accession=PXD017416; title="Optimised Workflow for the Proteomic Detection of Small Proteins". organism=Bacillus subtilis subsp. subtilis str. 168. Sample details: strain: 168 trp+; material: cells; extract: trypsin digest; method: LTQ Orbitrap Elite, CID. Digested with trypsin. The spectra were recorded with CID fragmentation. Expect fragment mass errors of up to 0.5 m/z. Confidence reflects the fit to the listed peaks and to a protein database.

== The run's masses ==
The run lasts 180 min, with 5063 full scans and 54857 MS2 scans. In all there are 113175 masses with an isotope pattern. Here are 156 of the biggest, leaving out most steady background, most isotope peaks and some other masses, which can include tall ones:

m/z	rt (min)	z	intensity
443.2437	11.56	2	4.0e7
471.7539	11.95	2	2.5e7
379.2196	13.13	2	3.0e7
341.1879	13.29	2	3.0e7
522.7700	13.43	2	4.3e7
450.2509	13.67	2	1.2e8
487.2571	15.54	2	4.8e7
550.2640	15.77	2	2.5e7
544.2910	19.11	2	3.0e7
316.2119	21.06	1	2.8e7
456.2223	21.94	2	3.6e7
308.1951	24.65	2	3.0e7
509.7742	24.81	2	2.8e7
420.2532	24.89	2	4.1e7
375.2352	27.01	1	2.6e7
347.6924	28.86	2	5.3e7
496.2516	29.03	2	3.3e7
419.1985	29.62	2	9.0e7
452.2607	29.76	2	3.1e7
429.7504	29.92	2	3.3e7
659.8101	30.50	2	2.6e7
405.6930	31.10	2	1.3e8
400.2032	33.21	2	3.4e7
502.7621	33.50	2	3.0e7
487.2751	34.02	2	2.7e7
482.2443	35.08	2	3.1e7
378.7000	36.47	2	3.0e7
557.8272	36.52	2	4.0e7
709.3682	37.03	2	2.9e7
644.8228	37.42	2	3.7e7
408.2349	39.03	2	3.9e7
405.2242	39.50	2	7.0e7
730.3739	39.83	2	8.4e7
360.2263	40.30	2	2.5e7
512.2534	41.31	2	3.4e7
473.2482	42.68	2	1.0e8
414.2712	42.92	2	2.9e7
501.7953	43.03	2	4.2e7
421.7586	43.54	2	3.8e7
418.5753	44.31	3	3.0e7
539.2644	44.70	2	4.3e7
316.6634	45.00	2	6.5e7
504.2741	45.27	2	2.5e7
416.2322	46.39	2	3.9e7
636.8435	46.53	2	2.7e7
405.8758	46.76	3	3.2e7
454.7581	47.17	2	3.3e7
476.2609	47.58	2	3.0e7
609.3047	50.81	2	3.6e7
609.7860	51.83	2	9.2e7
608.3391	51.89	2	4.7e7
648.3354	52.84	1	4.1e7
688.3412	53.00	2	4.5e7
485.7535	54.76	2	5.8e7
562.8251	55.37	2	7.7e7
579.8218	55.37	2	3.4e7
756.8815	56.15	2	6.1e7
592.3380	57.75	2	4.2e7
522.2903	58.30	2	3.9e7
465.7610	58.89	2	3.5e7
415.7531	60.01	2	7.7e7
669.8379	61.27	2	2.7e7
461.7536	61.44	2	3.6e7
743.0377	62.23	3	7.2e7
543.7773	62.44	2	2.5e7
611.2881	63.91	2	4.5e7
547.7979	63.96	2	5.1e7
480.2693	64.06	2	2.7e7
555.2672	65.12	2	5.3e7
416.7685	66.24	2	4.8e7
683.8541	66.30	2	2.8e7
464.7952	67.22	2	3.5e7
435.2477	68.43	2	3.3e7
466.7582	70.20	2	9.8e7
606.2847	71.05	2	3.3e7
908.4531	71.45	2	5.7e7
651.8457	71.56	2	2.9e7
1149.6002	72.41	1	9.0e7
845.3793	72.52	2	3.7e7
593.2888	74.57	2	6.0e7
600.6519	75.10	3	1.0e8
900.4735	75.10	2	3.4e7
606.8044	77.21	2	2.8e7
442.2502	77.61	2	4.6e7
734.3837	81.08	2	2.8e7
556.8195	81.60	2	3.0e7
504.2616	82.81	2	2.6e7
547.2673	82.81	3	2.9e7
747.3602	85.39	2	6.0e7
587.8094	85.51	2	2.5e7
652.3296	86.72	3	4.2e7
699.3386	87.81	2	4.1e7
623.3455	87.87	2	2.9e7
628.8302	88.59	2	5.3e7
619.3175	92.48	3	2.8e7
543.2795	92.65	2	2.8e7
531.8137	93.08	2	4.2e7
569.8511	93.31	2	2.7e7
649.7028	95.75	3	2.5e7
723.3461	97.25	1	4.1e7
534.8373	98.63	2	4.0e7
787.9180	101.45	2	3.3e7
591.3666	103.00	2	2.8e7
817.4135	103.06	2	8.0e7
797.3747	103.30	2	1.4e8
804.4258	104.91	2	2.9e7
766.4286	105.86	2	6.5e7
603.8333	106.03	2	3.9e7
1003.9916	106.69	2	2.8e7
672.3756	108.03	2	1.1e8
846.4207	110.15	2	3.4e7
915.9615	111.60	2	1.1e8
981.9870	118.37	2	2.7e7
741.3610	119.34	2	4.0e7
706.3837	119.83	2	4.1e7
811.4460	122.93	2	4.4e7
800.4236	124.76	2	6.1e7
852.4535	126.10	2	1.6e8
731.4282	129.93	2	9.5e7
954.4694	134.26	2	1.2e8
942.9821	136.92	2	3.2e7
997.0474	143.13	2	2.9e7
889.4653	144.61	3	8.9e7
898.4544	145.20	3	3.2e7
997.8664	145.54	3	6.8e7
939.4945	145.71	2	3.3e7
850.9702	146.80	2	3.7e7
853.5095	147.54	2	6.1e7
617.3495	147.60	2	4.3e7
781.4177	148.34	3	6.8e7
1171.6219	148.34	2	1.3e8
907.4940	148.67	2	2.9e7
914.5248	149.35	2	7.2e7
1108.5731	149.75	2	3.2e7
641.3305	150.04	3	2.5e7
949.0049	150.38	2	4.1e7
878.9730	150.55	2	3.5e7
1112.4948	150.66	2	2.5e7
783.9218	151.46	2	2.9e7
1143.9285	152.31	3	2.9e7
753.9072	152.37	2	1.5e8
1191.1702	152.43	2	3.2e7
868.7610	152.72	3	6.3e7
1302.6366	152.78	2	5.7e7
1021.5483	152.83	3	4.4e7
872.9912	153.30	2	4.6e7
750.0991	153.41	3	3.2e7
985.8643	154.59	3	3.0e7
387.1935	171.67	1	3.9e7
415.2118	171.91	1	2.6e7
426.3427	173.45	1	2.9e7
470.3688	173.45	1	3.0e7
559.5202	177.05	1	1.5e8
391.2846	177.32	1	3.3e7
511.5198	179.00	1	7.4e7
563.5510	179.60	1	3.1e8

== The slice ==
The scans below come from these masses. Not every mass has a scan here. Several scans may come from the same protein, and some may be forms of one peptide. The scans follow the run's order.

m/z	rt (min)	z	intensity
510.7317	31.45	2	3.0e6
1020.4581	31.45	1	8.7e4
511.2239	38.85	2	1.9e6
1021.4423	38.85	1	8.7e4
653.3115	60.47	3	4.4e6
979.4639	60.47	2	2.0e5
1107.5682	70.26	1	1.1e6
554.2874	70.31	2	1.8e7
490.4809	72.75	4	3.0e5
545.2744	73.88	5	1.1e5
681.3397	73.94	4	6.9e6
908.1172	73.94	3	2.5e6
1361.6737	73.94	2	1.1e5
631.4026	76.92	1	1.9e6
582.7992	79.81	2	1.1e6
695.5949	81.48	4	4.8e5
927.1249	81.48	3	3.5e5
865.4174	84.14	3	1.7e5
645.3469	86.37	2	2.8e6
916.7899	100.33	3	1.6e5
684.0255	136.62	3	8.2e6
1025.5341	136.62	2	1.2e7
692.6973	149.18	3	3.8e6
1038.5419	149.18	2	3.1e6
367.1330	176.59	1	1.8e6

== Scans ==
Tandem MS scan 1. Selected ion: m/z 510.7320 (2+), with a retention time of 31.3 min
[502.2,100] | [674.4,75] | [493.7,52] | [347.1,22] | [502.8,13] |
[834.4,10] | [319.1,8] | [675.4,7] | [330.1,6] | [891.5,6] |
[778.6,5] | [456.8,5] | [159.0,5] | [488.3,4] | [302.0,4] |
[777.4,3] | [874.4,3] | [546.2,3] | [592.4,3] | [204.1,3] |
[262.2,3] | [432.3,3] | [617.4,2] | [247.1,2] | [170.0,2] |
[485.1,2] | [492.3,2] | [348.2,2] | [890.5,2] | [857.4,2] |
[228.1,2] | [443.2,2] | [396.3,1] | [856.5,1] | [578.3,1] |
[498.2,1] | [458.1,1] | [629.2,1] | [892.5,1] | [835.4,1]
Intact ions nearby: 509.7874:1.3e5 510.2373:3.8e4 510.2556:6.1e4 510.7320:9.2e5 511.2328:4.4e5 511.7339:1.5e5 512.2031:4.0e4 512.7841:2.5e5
Fragment matches: 262.2 -> y2+ +DK | 432.3 -> y4+ +GI | 546.2 -> y5+ +N | 617.4 -> y6+ +A | 674.4 -> y7+ +G | 834.4 -> y8+ +C[+57.0215] | 347.1 -> b2+ +WC[+57.0215] | 874.4 -> b8+ | 330.1 -> b2-NH3+ | 319.1 -> a2+ | 502.2 -> p-H2O++ | 675.4 -> y7+ 13C | 835.4 -> y8+ 13C
Assignment: WC[+57.0215]GANGIDK [almost certain, 99%]
From: Thiol peroxidase (tpx, P80864)

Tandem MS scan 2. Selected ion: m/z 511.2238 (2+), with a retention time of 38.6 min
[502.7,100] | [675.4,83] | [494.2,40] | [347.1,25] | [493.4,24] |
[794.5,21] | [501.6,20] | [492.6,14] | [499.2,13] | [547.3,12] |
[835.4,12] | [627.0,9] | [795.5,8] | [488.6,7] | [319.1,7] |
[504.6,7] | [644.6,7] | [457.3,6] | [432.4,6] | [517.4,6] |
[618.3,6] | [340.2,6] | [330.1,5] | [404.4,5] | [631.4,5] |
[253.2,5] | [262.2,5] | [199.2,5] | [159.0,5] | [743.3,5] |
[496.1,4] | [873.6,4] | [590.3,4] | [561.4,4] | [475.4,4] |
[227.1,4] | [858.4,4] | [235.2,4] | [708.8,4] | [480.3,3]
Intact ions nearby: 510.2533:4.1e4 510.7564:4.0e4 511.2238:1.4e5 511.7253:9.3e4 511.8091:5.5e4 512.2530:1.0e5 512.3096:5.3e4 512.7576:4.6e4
Fragment matches: 262.2 -> y2+ +DK | 547.3 -> y5+ +N[+0.9840]GI | 618.3 -> y6+ +A | 675.4 -> y7+ +G | 835.4 -> y8+ +C[+57.0215] | 347.1 -> b2+ +WC[+57.0215] | 590.3 -> b5+ +GAN[+0.9840] | 457.3 -> b4-H2O+ | 743.3 -> b7-NH3+ | 858.4 -> b8-NH3+ | 319.1 -> a2+ | 502.7 -> p-H2O++
Assignment: WC[+57.0215]GAN[+0.9840]GIDK [almost certain, 99%]
From: Thiol peroxidase (tpx, P80864)

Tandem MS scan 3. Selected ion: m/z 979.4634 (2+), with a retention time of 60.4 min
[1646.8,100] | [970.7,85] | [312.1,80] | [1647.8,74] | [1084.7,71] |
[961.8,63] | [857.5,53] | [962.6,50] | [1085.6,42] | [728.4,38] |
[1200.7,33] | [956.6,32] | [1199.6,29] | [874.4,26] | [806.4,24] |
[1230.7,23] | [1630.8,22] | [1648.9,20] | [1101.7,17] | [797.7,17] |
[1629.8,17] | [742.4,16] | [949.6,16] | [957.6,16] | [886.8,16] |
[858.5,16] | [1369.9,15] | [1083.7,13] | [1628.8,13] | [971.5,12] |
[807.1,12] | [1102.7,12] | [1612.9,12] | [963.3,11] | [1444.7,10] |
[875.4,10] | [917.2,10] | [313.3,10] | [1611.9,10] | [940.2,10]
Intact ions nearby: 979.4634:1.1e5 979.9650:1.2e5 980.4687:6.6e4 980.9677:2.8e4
Compared with scan 1, this peptide measures about 937.46 Da heavier. Recurring here: that scan's b8+. Moved by the same mass: that scan's y2+ to 1199.6 (y10+ here), y4+ to 1369.9 (y12+ here), y7+ to 1611.9 (y15+ here).
Fragment matches: 312.1 -> y2+ +HR | 728.4 -> y6+ | 857.5 -> y7+ +E | 956.6 -> y8+ +V | 1084.7 -> y9+ +K | 1199.6 -> y10+ +D | 1369.9 -> y12+ +GI | 1611.9 -> y15+ +GAN | 806.4 -> y15++ | 874.4 -> b8+ | 1101.7 -> b10+ +KV | 1230.7 -> b11+ +E | 1444.7 -> b13+ +TL | 1646.8 -> b15+ +SD | 797.7 -> y15-H2O++ | 1083.7 -> b10-H2O+ | 1628.8 -> b15-H2O+ | 1629.8 -> b15-NH3+ | 742.4 -> b7-NH3+ or y13++ | 970.7 -> p-H2O++ | 858.5 -> y7+ 13C | 875.4 -> b8+ 13C | 957.6 -> y8+ 13C | 1085.6 -> y9+ 13C | 1102.7 -> b10+ 13C | 1612.9 -> y15+ 13C | 1647.8 -> b15+ 13C
Assignment: WC[+57.0215]GANGIDKVETLSDHR [almost certain, 99%]
From: Thiol peroxidase (tpx, P80864)

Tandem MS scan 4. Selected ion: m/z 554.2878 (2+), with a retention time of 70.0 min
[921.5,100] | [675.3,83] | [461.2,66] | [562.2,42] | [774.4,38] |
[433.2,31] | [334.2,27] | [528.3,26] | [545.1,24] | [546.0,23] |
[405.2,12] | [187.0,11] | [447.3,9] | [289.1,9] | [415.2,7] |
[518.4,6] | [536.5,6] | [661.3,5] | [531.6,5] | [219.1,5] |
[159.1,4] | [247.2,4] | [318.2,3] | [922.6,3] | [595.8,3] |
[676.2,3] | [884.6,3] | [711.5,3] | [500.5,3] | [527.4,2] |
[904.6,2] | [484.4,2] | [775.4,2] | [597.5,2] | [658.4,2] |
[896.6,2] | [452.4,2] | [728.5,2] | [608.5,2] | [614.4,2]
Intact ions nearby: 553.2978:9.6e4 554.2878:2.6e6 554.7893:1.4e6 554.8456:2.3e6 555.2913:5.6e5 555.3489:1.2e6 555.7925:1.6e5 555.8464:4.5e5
Fragment matches: 318.2 -> y3+ +NGK | 447.3 -> y4+ +E | 562.2 -> y5+ +D | 675.3 -> y6+ +L | 774.4 -> y7+ +V | 921.5 -> y8+ +F | 461.2 -> y8++ | 187.0 -> b2+ +SV | 334.2 -> b3+ +F | 433.2 -> b4+ +V | 661.3 -> b6+ +LD | 658.4 -> y6-NH3+ | 415.2 -> b4-H2O+ | 528.3 -> b5-H2O+ | 159.1 -> a2+ | 405.2 -> a4+ | 518.4 -> a5+ | 676.2 -> y6+ 13C | 775.4 -> y7+ 13C | 922.6 -> y8+ 13C
Assignment: SVFVLDENGK [almost certain, 99%]
From: Thiol peroxidase (tpx, P80864)

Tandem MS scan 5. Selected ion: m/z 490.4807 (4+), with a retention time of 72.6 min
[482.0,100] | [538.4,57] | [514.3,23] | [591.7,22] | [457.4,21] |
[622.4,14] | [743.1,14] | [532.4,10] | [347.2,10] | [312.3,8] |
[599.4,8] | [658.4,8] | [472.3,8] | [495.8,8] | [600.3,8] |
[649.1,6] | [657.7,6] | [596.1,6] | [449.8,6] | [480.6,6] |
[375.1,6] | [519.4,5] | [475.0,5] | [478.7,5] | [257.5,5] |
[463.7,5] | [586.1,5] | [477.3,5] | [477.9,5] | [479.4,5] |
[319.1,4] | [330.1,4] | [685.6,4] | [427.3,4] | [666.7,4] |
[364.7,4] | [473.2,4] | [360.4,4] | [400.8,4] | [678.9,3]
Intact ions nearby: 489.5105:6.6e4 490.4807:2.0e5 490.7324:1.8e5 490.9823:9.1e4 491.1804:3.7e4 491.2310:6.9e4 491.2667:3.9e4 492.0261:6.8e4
Fragment matches: 312.3 -> y2+ +HR | 427.3 -> y3+ +D | 514.3 -> y4+ +S | 685.6 -> y12++ | 743.1 -> y13++ +N[+0.9840] | 538.4 -> y15+++ +GA | 347.2 -> b2+ +WC[+57.0215] | 457.4 -> y12+++ or b4-H2O+
Assignment: WC[+57.0215]GAN[+0.9840]GIDKVETLSDHR [highly likely, 90%]
From: Thiol peroxidase (tpx, P80864)

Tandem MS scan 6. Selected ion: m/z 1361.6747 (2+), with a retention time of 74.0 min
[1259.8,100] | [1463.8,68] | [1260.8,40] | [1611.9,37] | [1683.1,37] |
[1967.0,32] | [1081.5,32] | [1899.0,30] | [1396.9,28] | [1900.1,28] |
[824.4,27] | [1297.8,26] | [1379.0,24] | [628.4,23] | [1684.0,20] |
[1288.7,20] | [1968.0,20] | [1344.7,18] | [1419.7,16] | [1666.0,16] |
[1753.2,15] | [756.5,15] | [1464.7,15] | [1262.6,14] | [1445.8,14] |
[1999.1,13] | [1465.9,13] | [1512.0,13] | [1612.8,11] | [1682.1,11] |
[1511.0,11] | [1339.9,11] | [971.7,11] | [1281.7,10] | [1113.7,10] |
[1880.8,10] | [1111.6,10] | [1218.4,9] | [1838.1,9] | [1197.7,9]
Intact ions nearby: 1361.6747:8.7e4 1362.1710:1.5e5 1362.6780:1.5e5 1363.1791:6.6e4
Fragment matches: 628.4 -> y6+ | 756.5 -> y7+ +K | 1259.8 -> y11+ | 1396.9 -> y12+ +H | 1511.0 -> y13+ +N | 1611.9 -> y14+ +T | 1683.1 -> y15+ +A | 1899.0 -> y17+ +SE | 1262.6 -> y22++ | 824.4 -> b7+ | 1111.6 -> b10+ +SEA | 1463.8 -> b13+ +TNH | 1967.0 -> b17+ | 1288.7 -> b23++ | 1445.8 -> b13-H2O+ | 1260.8 -> y11+ 13C | 1464.7 -> b13+ 13C | 1512.0 -> y13+ 13C | 1612.8 -> y14+ 13C | 1684.0 -> y15+ 13C | 1900.1 -> y17+ 13C | 1968.0 -> b17+ 13C
Assignment: VVYAEYVSEATNHPNYEKPIEAAK [highly likely, 90%]
From: Thiol peroxidase (tpx, P80864)

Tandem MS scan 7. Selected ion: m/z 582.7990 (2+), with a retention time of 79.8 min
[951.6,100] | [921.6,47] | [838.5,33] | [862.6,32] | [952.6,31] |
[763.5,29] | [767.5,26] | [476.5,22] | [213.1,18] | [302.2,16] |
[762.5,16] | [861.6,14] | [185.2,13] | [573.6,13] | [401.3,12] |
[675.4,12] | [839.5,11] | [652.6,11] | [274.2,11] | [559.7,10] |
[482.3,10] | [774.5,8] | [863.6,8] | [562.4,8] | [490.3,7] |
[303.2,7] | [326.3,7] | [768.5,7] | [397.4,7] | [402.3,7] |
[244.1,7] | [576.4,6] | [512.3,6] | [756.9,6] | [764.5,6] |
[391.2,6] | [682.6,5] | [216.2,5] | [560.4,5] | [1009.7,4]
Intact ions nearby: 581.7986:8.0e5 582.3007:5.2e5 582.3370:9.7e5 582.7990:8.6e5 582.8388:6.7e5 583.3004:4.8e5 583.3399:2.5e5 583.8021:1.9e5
Fragment matches: 562.4 -> y5+ | 675.4 -> y6+ +L | 774.5 -> y7+ +V | 921.6 -> y8+ +F | 244.1 -> b2+ +[+57.0215]-SV | 391.2 -> b3+ +F | 490.3 -> b4+ +V | 216.2 -> a2+
Assignment: [+57.0215]-SVFVLDENGK [less likely, 35%]
From: Thiol peroxidase (tpx, P80864), if the peptide is right

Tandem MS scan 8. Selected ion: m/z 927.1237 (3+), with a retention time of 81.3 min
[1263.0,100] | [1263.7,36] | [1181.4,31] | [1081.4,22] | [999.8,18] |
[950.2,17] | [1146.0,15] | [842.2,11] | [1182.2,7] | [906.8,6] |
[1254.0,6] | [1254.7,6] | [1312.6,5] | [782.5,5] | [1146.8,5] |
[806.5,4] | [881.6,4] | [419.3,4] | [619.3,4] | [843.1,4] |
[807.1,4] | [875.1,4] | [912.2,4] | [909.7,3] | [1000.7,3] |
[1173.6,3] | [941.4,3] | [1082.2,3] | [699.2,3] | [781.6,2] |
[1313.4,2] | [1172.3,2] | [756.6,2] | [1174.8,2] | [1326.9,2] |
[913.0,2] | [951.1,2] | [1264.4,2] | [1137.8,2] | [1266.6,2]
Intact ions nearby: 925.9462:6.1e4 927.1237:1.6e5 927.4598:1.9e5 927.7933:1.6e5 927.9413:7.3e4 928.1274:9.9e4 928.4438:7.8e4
Relative to scan 6, this peptide measures about 57.01 Da heavier. Shared peaks include scan 6's y7+ and y22++. Moved by the same mass: scan 6's b7+ to 881.6.
Fragment matches: 756.6 -> y7+ | 699.2 -> y12++ | 806.5 -> y14++ +TN | 842.2 -> y15++ +A | 906.8 -> y16++ +E | 950.2 -> y17++ +S | 999.8 -> y18++ +V | 1081.4 -> y19++ +Y | 1146.0 -> y20++ +E | 1181.4 -> y21++ +A | 1263.0 -> y22++ +Y | 419.3 -> b3+ +[+57.0215]-VVY | 619.3 -> b5+ +AE | 782.5 -> b6+ +Y | 881.6 -> b7+ +V
Assignment: [+57.0215]-VVYAEYVSEATNHPNYEKPIEAAK [highly likely, 90%]
From: Thiol peroxidase (tpx, P80864)

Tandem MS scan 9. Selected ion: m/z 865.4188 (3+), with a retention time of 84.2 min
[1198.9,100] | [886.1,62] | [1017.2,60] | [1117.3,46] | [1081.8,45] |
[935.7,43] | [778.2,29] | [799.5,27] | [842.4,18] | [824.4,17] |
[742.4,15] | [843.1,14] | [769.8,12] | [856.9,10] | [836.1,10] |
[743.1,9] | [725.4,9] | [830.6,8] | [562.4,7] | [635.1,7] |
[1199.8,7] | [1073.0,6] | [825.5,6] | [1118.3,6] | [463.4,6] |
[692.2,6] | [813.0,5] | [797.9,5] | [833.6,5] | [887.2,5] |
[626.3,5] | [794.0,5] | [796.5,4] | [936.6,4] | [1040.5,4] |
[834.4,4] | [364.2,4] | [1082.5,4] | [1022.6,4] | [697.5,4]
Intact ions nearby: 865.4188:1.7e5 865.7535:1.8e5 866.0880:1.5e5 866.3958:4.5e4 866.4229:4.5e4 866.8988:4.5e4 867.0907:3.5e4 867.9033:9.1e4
Fragment matches: 635.1 -> y11++ | 742.4 -> y13++ +TN | 778.2 -> y14++ +A | 842.4 -> y15++ +E | 886.1 -> y16++ +S | 935.7 -> y17++ +V | 1017.2 -> y18++ +Y | 1081.8 -> y19++ +E | 1117.3 -> y20++ +A | 1198.9 -> y21++ +Y | 799.5 -> y21+++ | 562.4 -> b5+ | 725.4 -> b6+ +Y | 824.4 -> b7+ +V | 1040.5 -> b9+ +SE | 836.1 -> b22+++ | 1022.6 -> b9-H2O+ | 796.5 -> a7+ | 825.5 -> b7+ 13C
Assignment: VVYAEYVSEATNHPNYEKPIEAA [almost certain, 99%]
From: Thiol peroxidase (tpx, P80864)

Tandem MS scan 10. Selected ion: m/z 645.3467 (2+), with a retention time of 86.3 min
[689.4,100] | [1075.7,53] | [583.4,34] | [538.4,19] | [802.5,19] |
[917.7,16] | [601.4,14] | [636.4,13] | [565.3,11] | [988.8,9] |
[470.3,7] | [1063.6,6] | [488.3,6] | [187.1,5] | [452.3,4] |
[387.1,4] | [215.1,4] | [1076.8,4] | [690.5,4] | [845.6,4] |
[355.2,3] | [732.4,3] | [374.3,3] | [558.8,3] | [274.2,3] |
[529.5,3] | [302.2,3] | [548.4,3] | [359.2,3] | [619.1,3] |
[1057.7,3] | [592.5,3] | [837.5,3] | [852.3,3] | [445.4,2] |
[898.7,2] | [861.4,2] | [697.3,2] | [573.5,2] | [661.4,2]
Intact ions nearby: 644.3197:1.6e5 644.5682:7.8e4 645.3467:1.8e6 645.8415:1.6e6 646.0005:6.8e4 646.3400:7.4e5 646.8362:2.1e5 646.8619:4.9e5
Fragment matches: 374.3 -> y3+ +QAR | 445.4 -> y4+ +A | 592.5 -> y5+ +F | 689.4 -> y6+ +P | 802.5 -> y7+ +L | 917.7 -> y8+ +D | 988.8 -> y9+ +A | 1075.7 -> y10+ +S | 538.4 -> y10++ | 215.1 -> b2+ +TI | 302.2 -> b3+ +S | 488.3 -> b5+ +AD | 601.4 -> b6+ +L | 845.6 -> b8+ +PF | 1057.7 -> y10-H2O+ | 355.2 -> b4-H2O+ | 470.3 -> b5-H2O+ | 583.4 -> b6-H2O+ | 187.1 -> a2+ | 274.2 -> a3+ | 573.5 -> a6+ | 636.4 -> p-H2O++ | 690.5 -> y6+ 13C | 1076.8 -> y10+ 13C
Assignment: TISADLPFAQAR [almost certain, 99%]
From: Thiol peroxidase (tpx, P80864)

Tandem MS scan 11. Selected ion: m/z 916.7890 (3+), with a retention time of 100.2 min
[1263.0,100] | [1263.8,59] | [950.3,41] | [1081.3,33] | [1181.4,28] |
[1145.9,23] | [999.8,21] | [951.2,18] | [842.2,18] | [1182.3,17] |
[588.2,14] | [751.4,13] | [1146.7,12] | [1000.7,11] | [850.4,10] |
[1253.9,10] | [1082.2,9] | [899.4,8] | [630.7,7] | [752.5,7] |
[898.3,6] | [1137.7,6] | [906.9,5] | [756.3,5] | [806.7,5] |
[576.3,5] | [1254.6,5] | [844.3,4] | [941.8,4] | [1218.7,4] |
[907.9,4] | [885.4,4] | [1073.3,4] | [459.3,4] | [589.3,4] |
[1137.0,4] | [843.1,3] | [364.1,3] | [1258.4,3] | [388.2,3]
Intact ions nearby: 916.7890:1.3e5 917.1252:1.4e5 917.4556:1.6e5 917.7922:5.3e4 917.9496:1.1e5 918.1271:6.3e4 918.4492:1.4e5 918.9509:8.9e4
Compared with scan 6, the neutral mass is about 26.01 Da heavier. Recurring here: scan 6's y22++. Shifted by that mass: that scan's b7+ to 850.4, b10+ to 1137.7.
Fragment matches: 885.4 -> y8+ | 806.7 -> y14++ | 950.3 -> y17++ +SEA | 999.8 -> y18++ +V | 1081.3 -> y19++ +Y | 1145.9 -> y20++ +E | 1181.4 -> y21++ +A | 1263.0 -> y22++ +Y | 388.2 -> b3+ +[+26.0157]-VVY | 459.3 -> b4+ +A | 588.2 -> b5+ +E | 751.4 -> b6+ +Y | 850.4 -> b7+ +V | 1137.7 -> b10+ +SEA | 1253.9 -> y22-H2O++ or y22-NH3++ | 589.3 -> b5+ 13C | 752.5 -> b6+ 13C
Assignment: [+26.0157]-VVYAEYVSEATNHPNYEKPIEAAK [highly likely, 90%]
From: Thiol peroxidase (tpx, P80864)

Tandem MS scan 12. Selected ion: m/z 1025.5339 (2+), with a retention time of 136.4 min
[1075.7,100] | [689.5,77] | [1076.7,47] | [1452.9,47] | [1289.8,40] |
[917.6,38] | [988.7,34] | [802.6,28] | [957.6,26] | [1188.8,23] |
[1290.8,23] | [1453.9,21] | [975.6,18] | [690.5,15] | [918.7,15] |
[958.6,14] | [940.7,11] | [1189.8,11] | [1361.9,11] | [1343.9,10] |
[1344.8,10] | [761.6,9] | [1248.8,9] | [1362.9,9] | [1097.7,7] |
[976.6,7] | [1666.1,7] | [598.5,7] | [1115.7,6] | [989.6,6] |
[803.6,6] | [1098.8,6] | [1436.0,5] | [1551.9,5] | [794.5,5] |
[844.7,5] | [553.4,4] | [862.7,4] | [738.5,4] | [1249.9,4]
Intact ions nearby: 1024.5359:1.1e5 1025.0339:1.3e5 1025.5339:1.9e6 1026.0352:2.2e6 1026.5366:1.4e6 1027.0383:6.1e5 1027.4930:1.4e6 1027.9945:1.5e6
Compared with scan 10, this peptide measures about 760.37 Da heavier. Recurring here: that scan's y6+, y7+, y8+, y9+ and y10+. Moved by the same mass: scan 10's b2+ to 975.6 (b9+ here), b5+ to 1248.8 (b12+ here), b6+ to 1361.9 (b13+ here).
Fragment matches: 689.5 -> y6+ | 802.6 -> y7+ +L | 917.6 -> y8+ +D | 988.7 -> y9+ +A | 1075.7 -> y10+ +S | 1188.8 -> y11+ +I | 1289.8 -> y12+ +T | 1452.9 -> y13+ +Y | 1551.9 -> y14+ +V | 1666.1 -> y15+ +N | 940.7 -> y17++ +DV | 598.5 -> b6+ | 761.6 -> b7+ +Y | 862.7 -> b8+ +T | 975.6 -> b9+ +I | 1248.8 -> b12+ +SAD | 1361.9 -> b13+ +L | 844.7 -> b8-H2O+ | 957.6 -> b9-H2O+ | 1115.7 -> b11-H2O+ | 1343.9 -> b13-H2O+ | 690.5 -> y6+ 13C | 803.6 -> y7+ 13C | 918.7 -> y8+ 13C | 976.6 -> b9+ 13C | 989.6 -> y9+ 13C | 1076.7 -> y10+ 13C | 1189.8 -> y11+ 13C | 1249.9 -> b12+ 13C | 1290.8 -> y12+ 13C | 1362.9 -> b13+ 13C | 1453.9 -> y13+ 13C
Assignment: LGDVNVYTISADLPFAQAR [almost certain, 99%]
From: Thiol peroxidase (tpx, P80864)

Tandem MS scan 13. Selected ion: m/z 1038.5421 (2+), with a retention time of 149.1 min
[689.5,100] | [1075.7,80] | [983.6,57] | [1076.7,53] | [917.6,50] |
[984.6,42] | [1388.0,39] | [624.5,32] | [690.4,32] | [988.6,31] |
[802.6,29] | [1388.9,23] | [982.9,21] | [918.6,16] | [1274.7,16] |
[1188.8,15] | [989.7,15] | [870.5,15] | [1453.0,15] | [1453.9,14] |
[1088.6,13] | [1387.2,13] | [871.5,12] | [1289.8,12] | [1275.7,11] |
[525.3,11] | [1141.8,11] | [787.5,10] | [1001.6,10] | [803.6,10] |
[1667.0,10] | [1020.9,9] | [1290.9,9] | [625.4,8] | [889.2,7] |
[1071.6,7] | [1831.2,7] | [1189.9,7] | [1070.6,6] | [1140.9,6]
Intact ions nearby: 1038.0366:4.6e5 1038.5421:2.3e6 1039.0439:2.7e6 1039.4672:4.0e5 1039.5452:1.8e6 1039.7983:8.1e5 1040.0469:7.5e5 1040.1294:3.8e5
Compared with scan 12, the neutral mass is about 26.02 Da heavier. Shared peaks include scan 12's y6+, y7+, y8+, y9+, y10+, y11+, y12+ and y13+. Moved by the same mass: scan 12's b6+ to 624.5, b7+ to 787.5, b9+ to 1001.6, b12+ to 1274.7, b13+ to 1388.0.
Fragment matches: 689.5 -> y6+ | 802.6 -> y7+ +L | 917.6 -> y8+ +D | 988.6 -> y9+ +A | 1075.7 -> y10+ +S | 1188.8 -> y11+ +I | 1289.8 -> y12+ +T | 1453.0 -> y13+ +Y | 525.3 -> b5+ | 624.5 -> b6+ +V | 787.5 -> b7+ +Y | 1001.6 -> b9+ +TI | 1088.6 -> b10+ +S | 1274.7 -> b12+ +AD | 1388.0 -> b13+ +L | 1831.2 -> b17+ | 870.5 -> b8-H2O+ | 983.6 -> b9-H2O+ | 1070.6 -> b10-H2O+ | 1071.6 -> b10-NH3+ | 1141.8 -> b11-H2O+ | 625.4 -> b6+ 13C | 690.4 -> y6+ 13C | 803.6 -> y7+ 13C | 918.6 -> y8+ 13C | 984.6 -> b9-H2O+ 13C | 989.7 -> y9+ 13C | 1076.7 -> y10+ 13C | 1189.9 -> y11+ 13C | 1275.7 -> b12+ 13C | 1290.9 -> y12+ 13C | 1388.9 -> b13+ 13C | 1453.9 -> y13+ 13C
Assignment: [+26.0157]-LGDVNVYTISADLPFAQAR [highly likely, 85%]
From: Thiol peroxidase (tpx, P80864)

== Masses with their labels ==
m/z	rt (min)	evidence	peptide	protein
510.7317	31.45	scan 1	WC[+57.0215]GANGIDK	tpx
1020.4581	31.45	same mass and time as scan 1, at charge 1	WC[+57.0215]GANGIDK	tpx
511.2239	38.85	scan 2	WC[+57.0215]GAN[+0.9840]GIDK	tpx
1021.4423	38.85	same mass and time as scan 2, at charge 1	WC[+57.0215]GAN[+0.9840]GIDK	tpx
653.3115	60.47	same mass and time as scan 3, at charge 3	WC[+57.0215]GANGIDKVETLSDHR	tpx
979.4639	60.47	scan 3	WC[+57.0215]GANGIDKVETLSDHR	tpx
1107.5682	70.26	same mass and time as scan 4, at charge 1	SVFVLDENGK	tpx
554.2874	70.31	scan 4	SVFVLDENGK	tpx
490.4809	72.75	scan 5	WC[+57.0215]GAN[+0.9840]GIDKVETLSDHR	tpx
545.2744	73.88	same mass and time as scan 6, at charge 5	VVYAEYVSEATNHPNYEKPIEAAK	tpx
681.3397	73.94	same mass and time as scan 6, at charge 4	VVYAEYVSEATNHPNYEKPIEAAK	tpx
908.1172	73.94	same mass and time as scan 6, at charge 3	VVYAEYVSEATNHPNYEKPIEAAK	tpx
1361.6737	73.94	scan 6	VVYAEYVSEATNHPNYEKPIEAAK	tpx
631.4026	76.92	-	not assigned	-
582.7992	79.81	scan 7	[+57.0215]-SVFVLDENGK (only a guess)	tpx, if the peptide is right
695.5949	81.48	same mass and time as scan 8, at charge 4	[+57.0215]-VVYAEYVSEATNHPNYEKPIEAAK	tpx
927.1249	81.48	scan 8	[+57.0215]-VVYAEYVSEATNHPNYEKPIEAAK	tpx
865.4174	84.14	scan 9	VVYAEYVSEATNHPNYEKPIEAA	tpx
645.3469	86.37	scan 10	TISADLPFAQAR	tpx
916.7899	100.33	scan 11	[+26.0157]-VVYAEYVSEATNHPNYEKPIEAAK	tpx
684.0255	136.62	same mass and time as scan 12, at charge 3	LGDVNVYTISADLPFAQAR	tpx
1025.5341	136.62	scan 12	LGDVNVYTISADLPFAQAR	tpx
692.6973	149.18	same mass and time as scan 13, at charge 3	[+26.0157]-LGDVNVYTISADLPFAQAR	tpx
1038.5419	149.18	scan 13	[+26.0157]-LGDVNVYTISADLPFAQAR	tpx
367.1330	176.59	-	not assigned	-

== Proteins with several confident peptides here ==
- Scans 1, 2, 3, 4, 5, 6, 8, 9, 10, 11, 12 and 13: 7 peptides of Thiol peroxidase (tpx, P80864). These scans cover residues 74-109 and 130-163 of its 167 residues. Scan 7 may belong here too.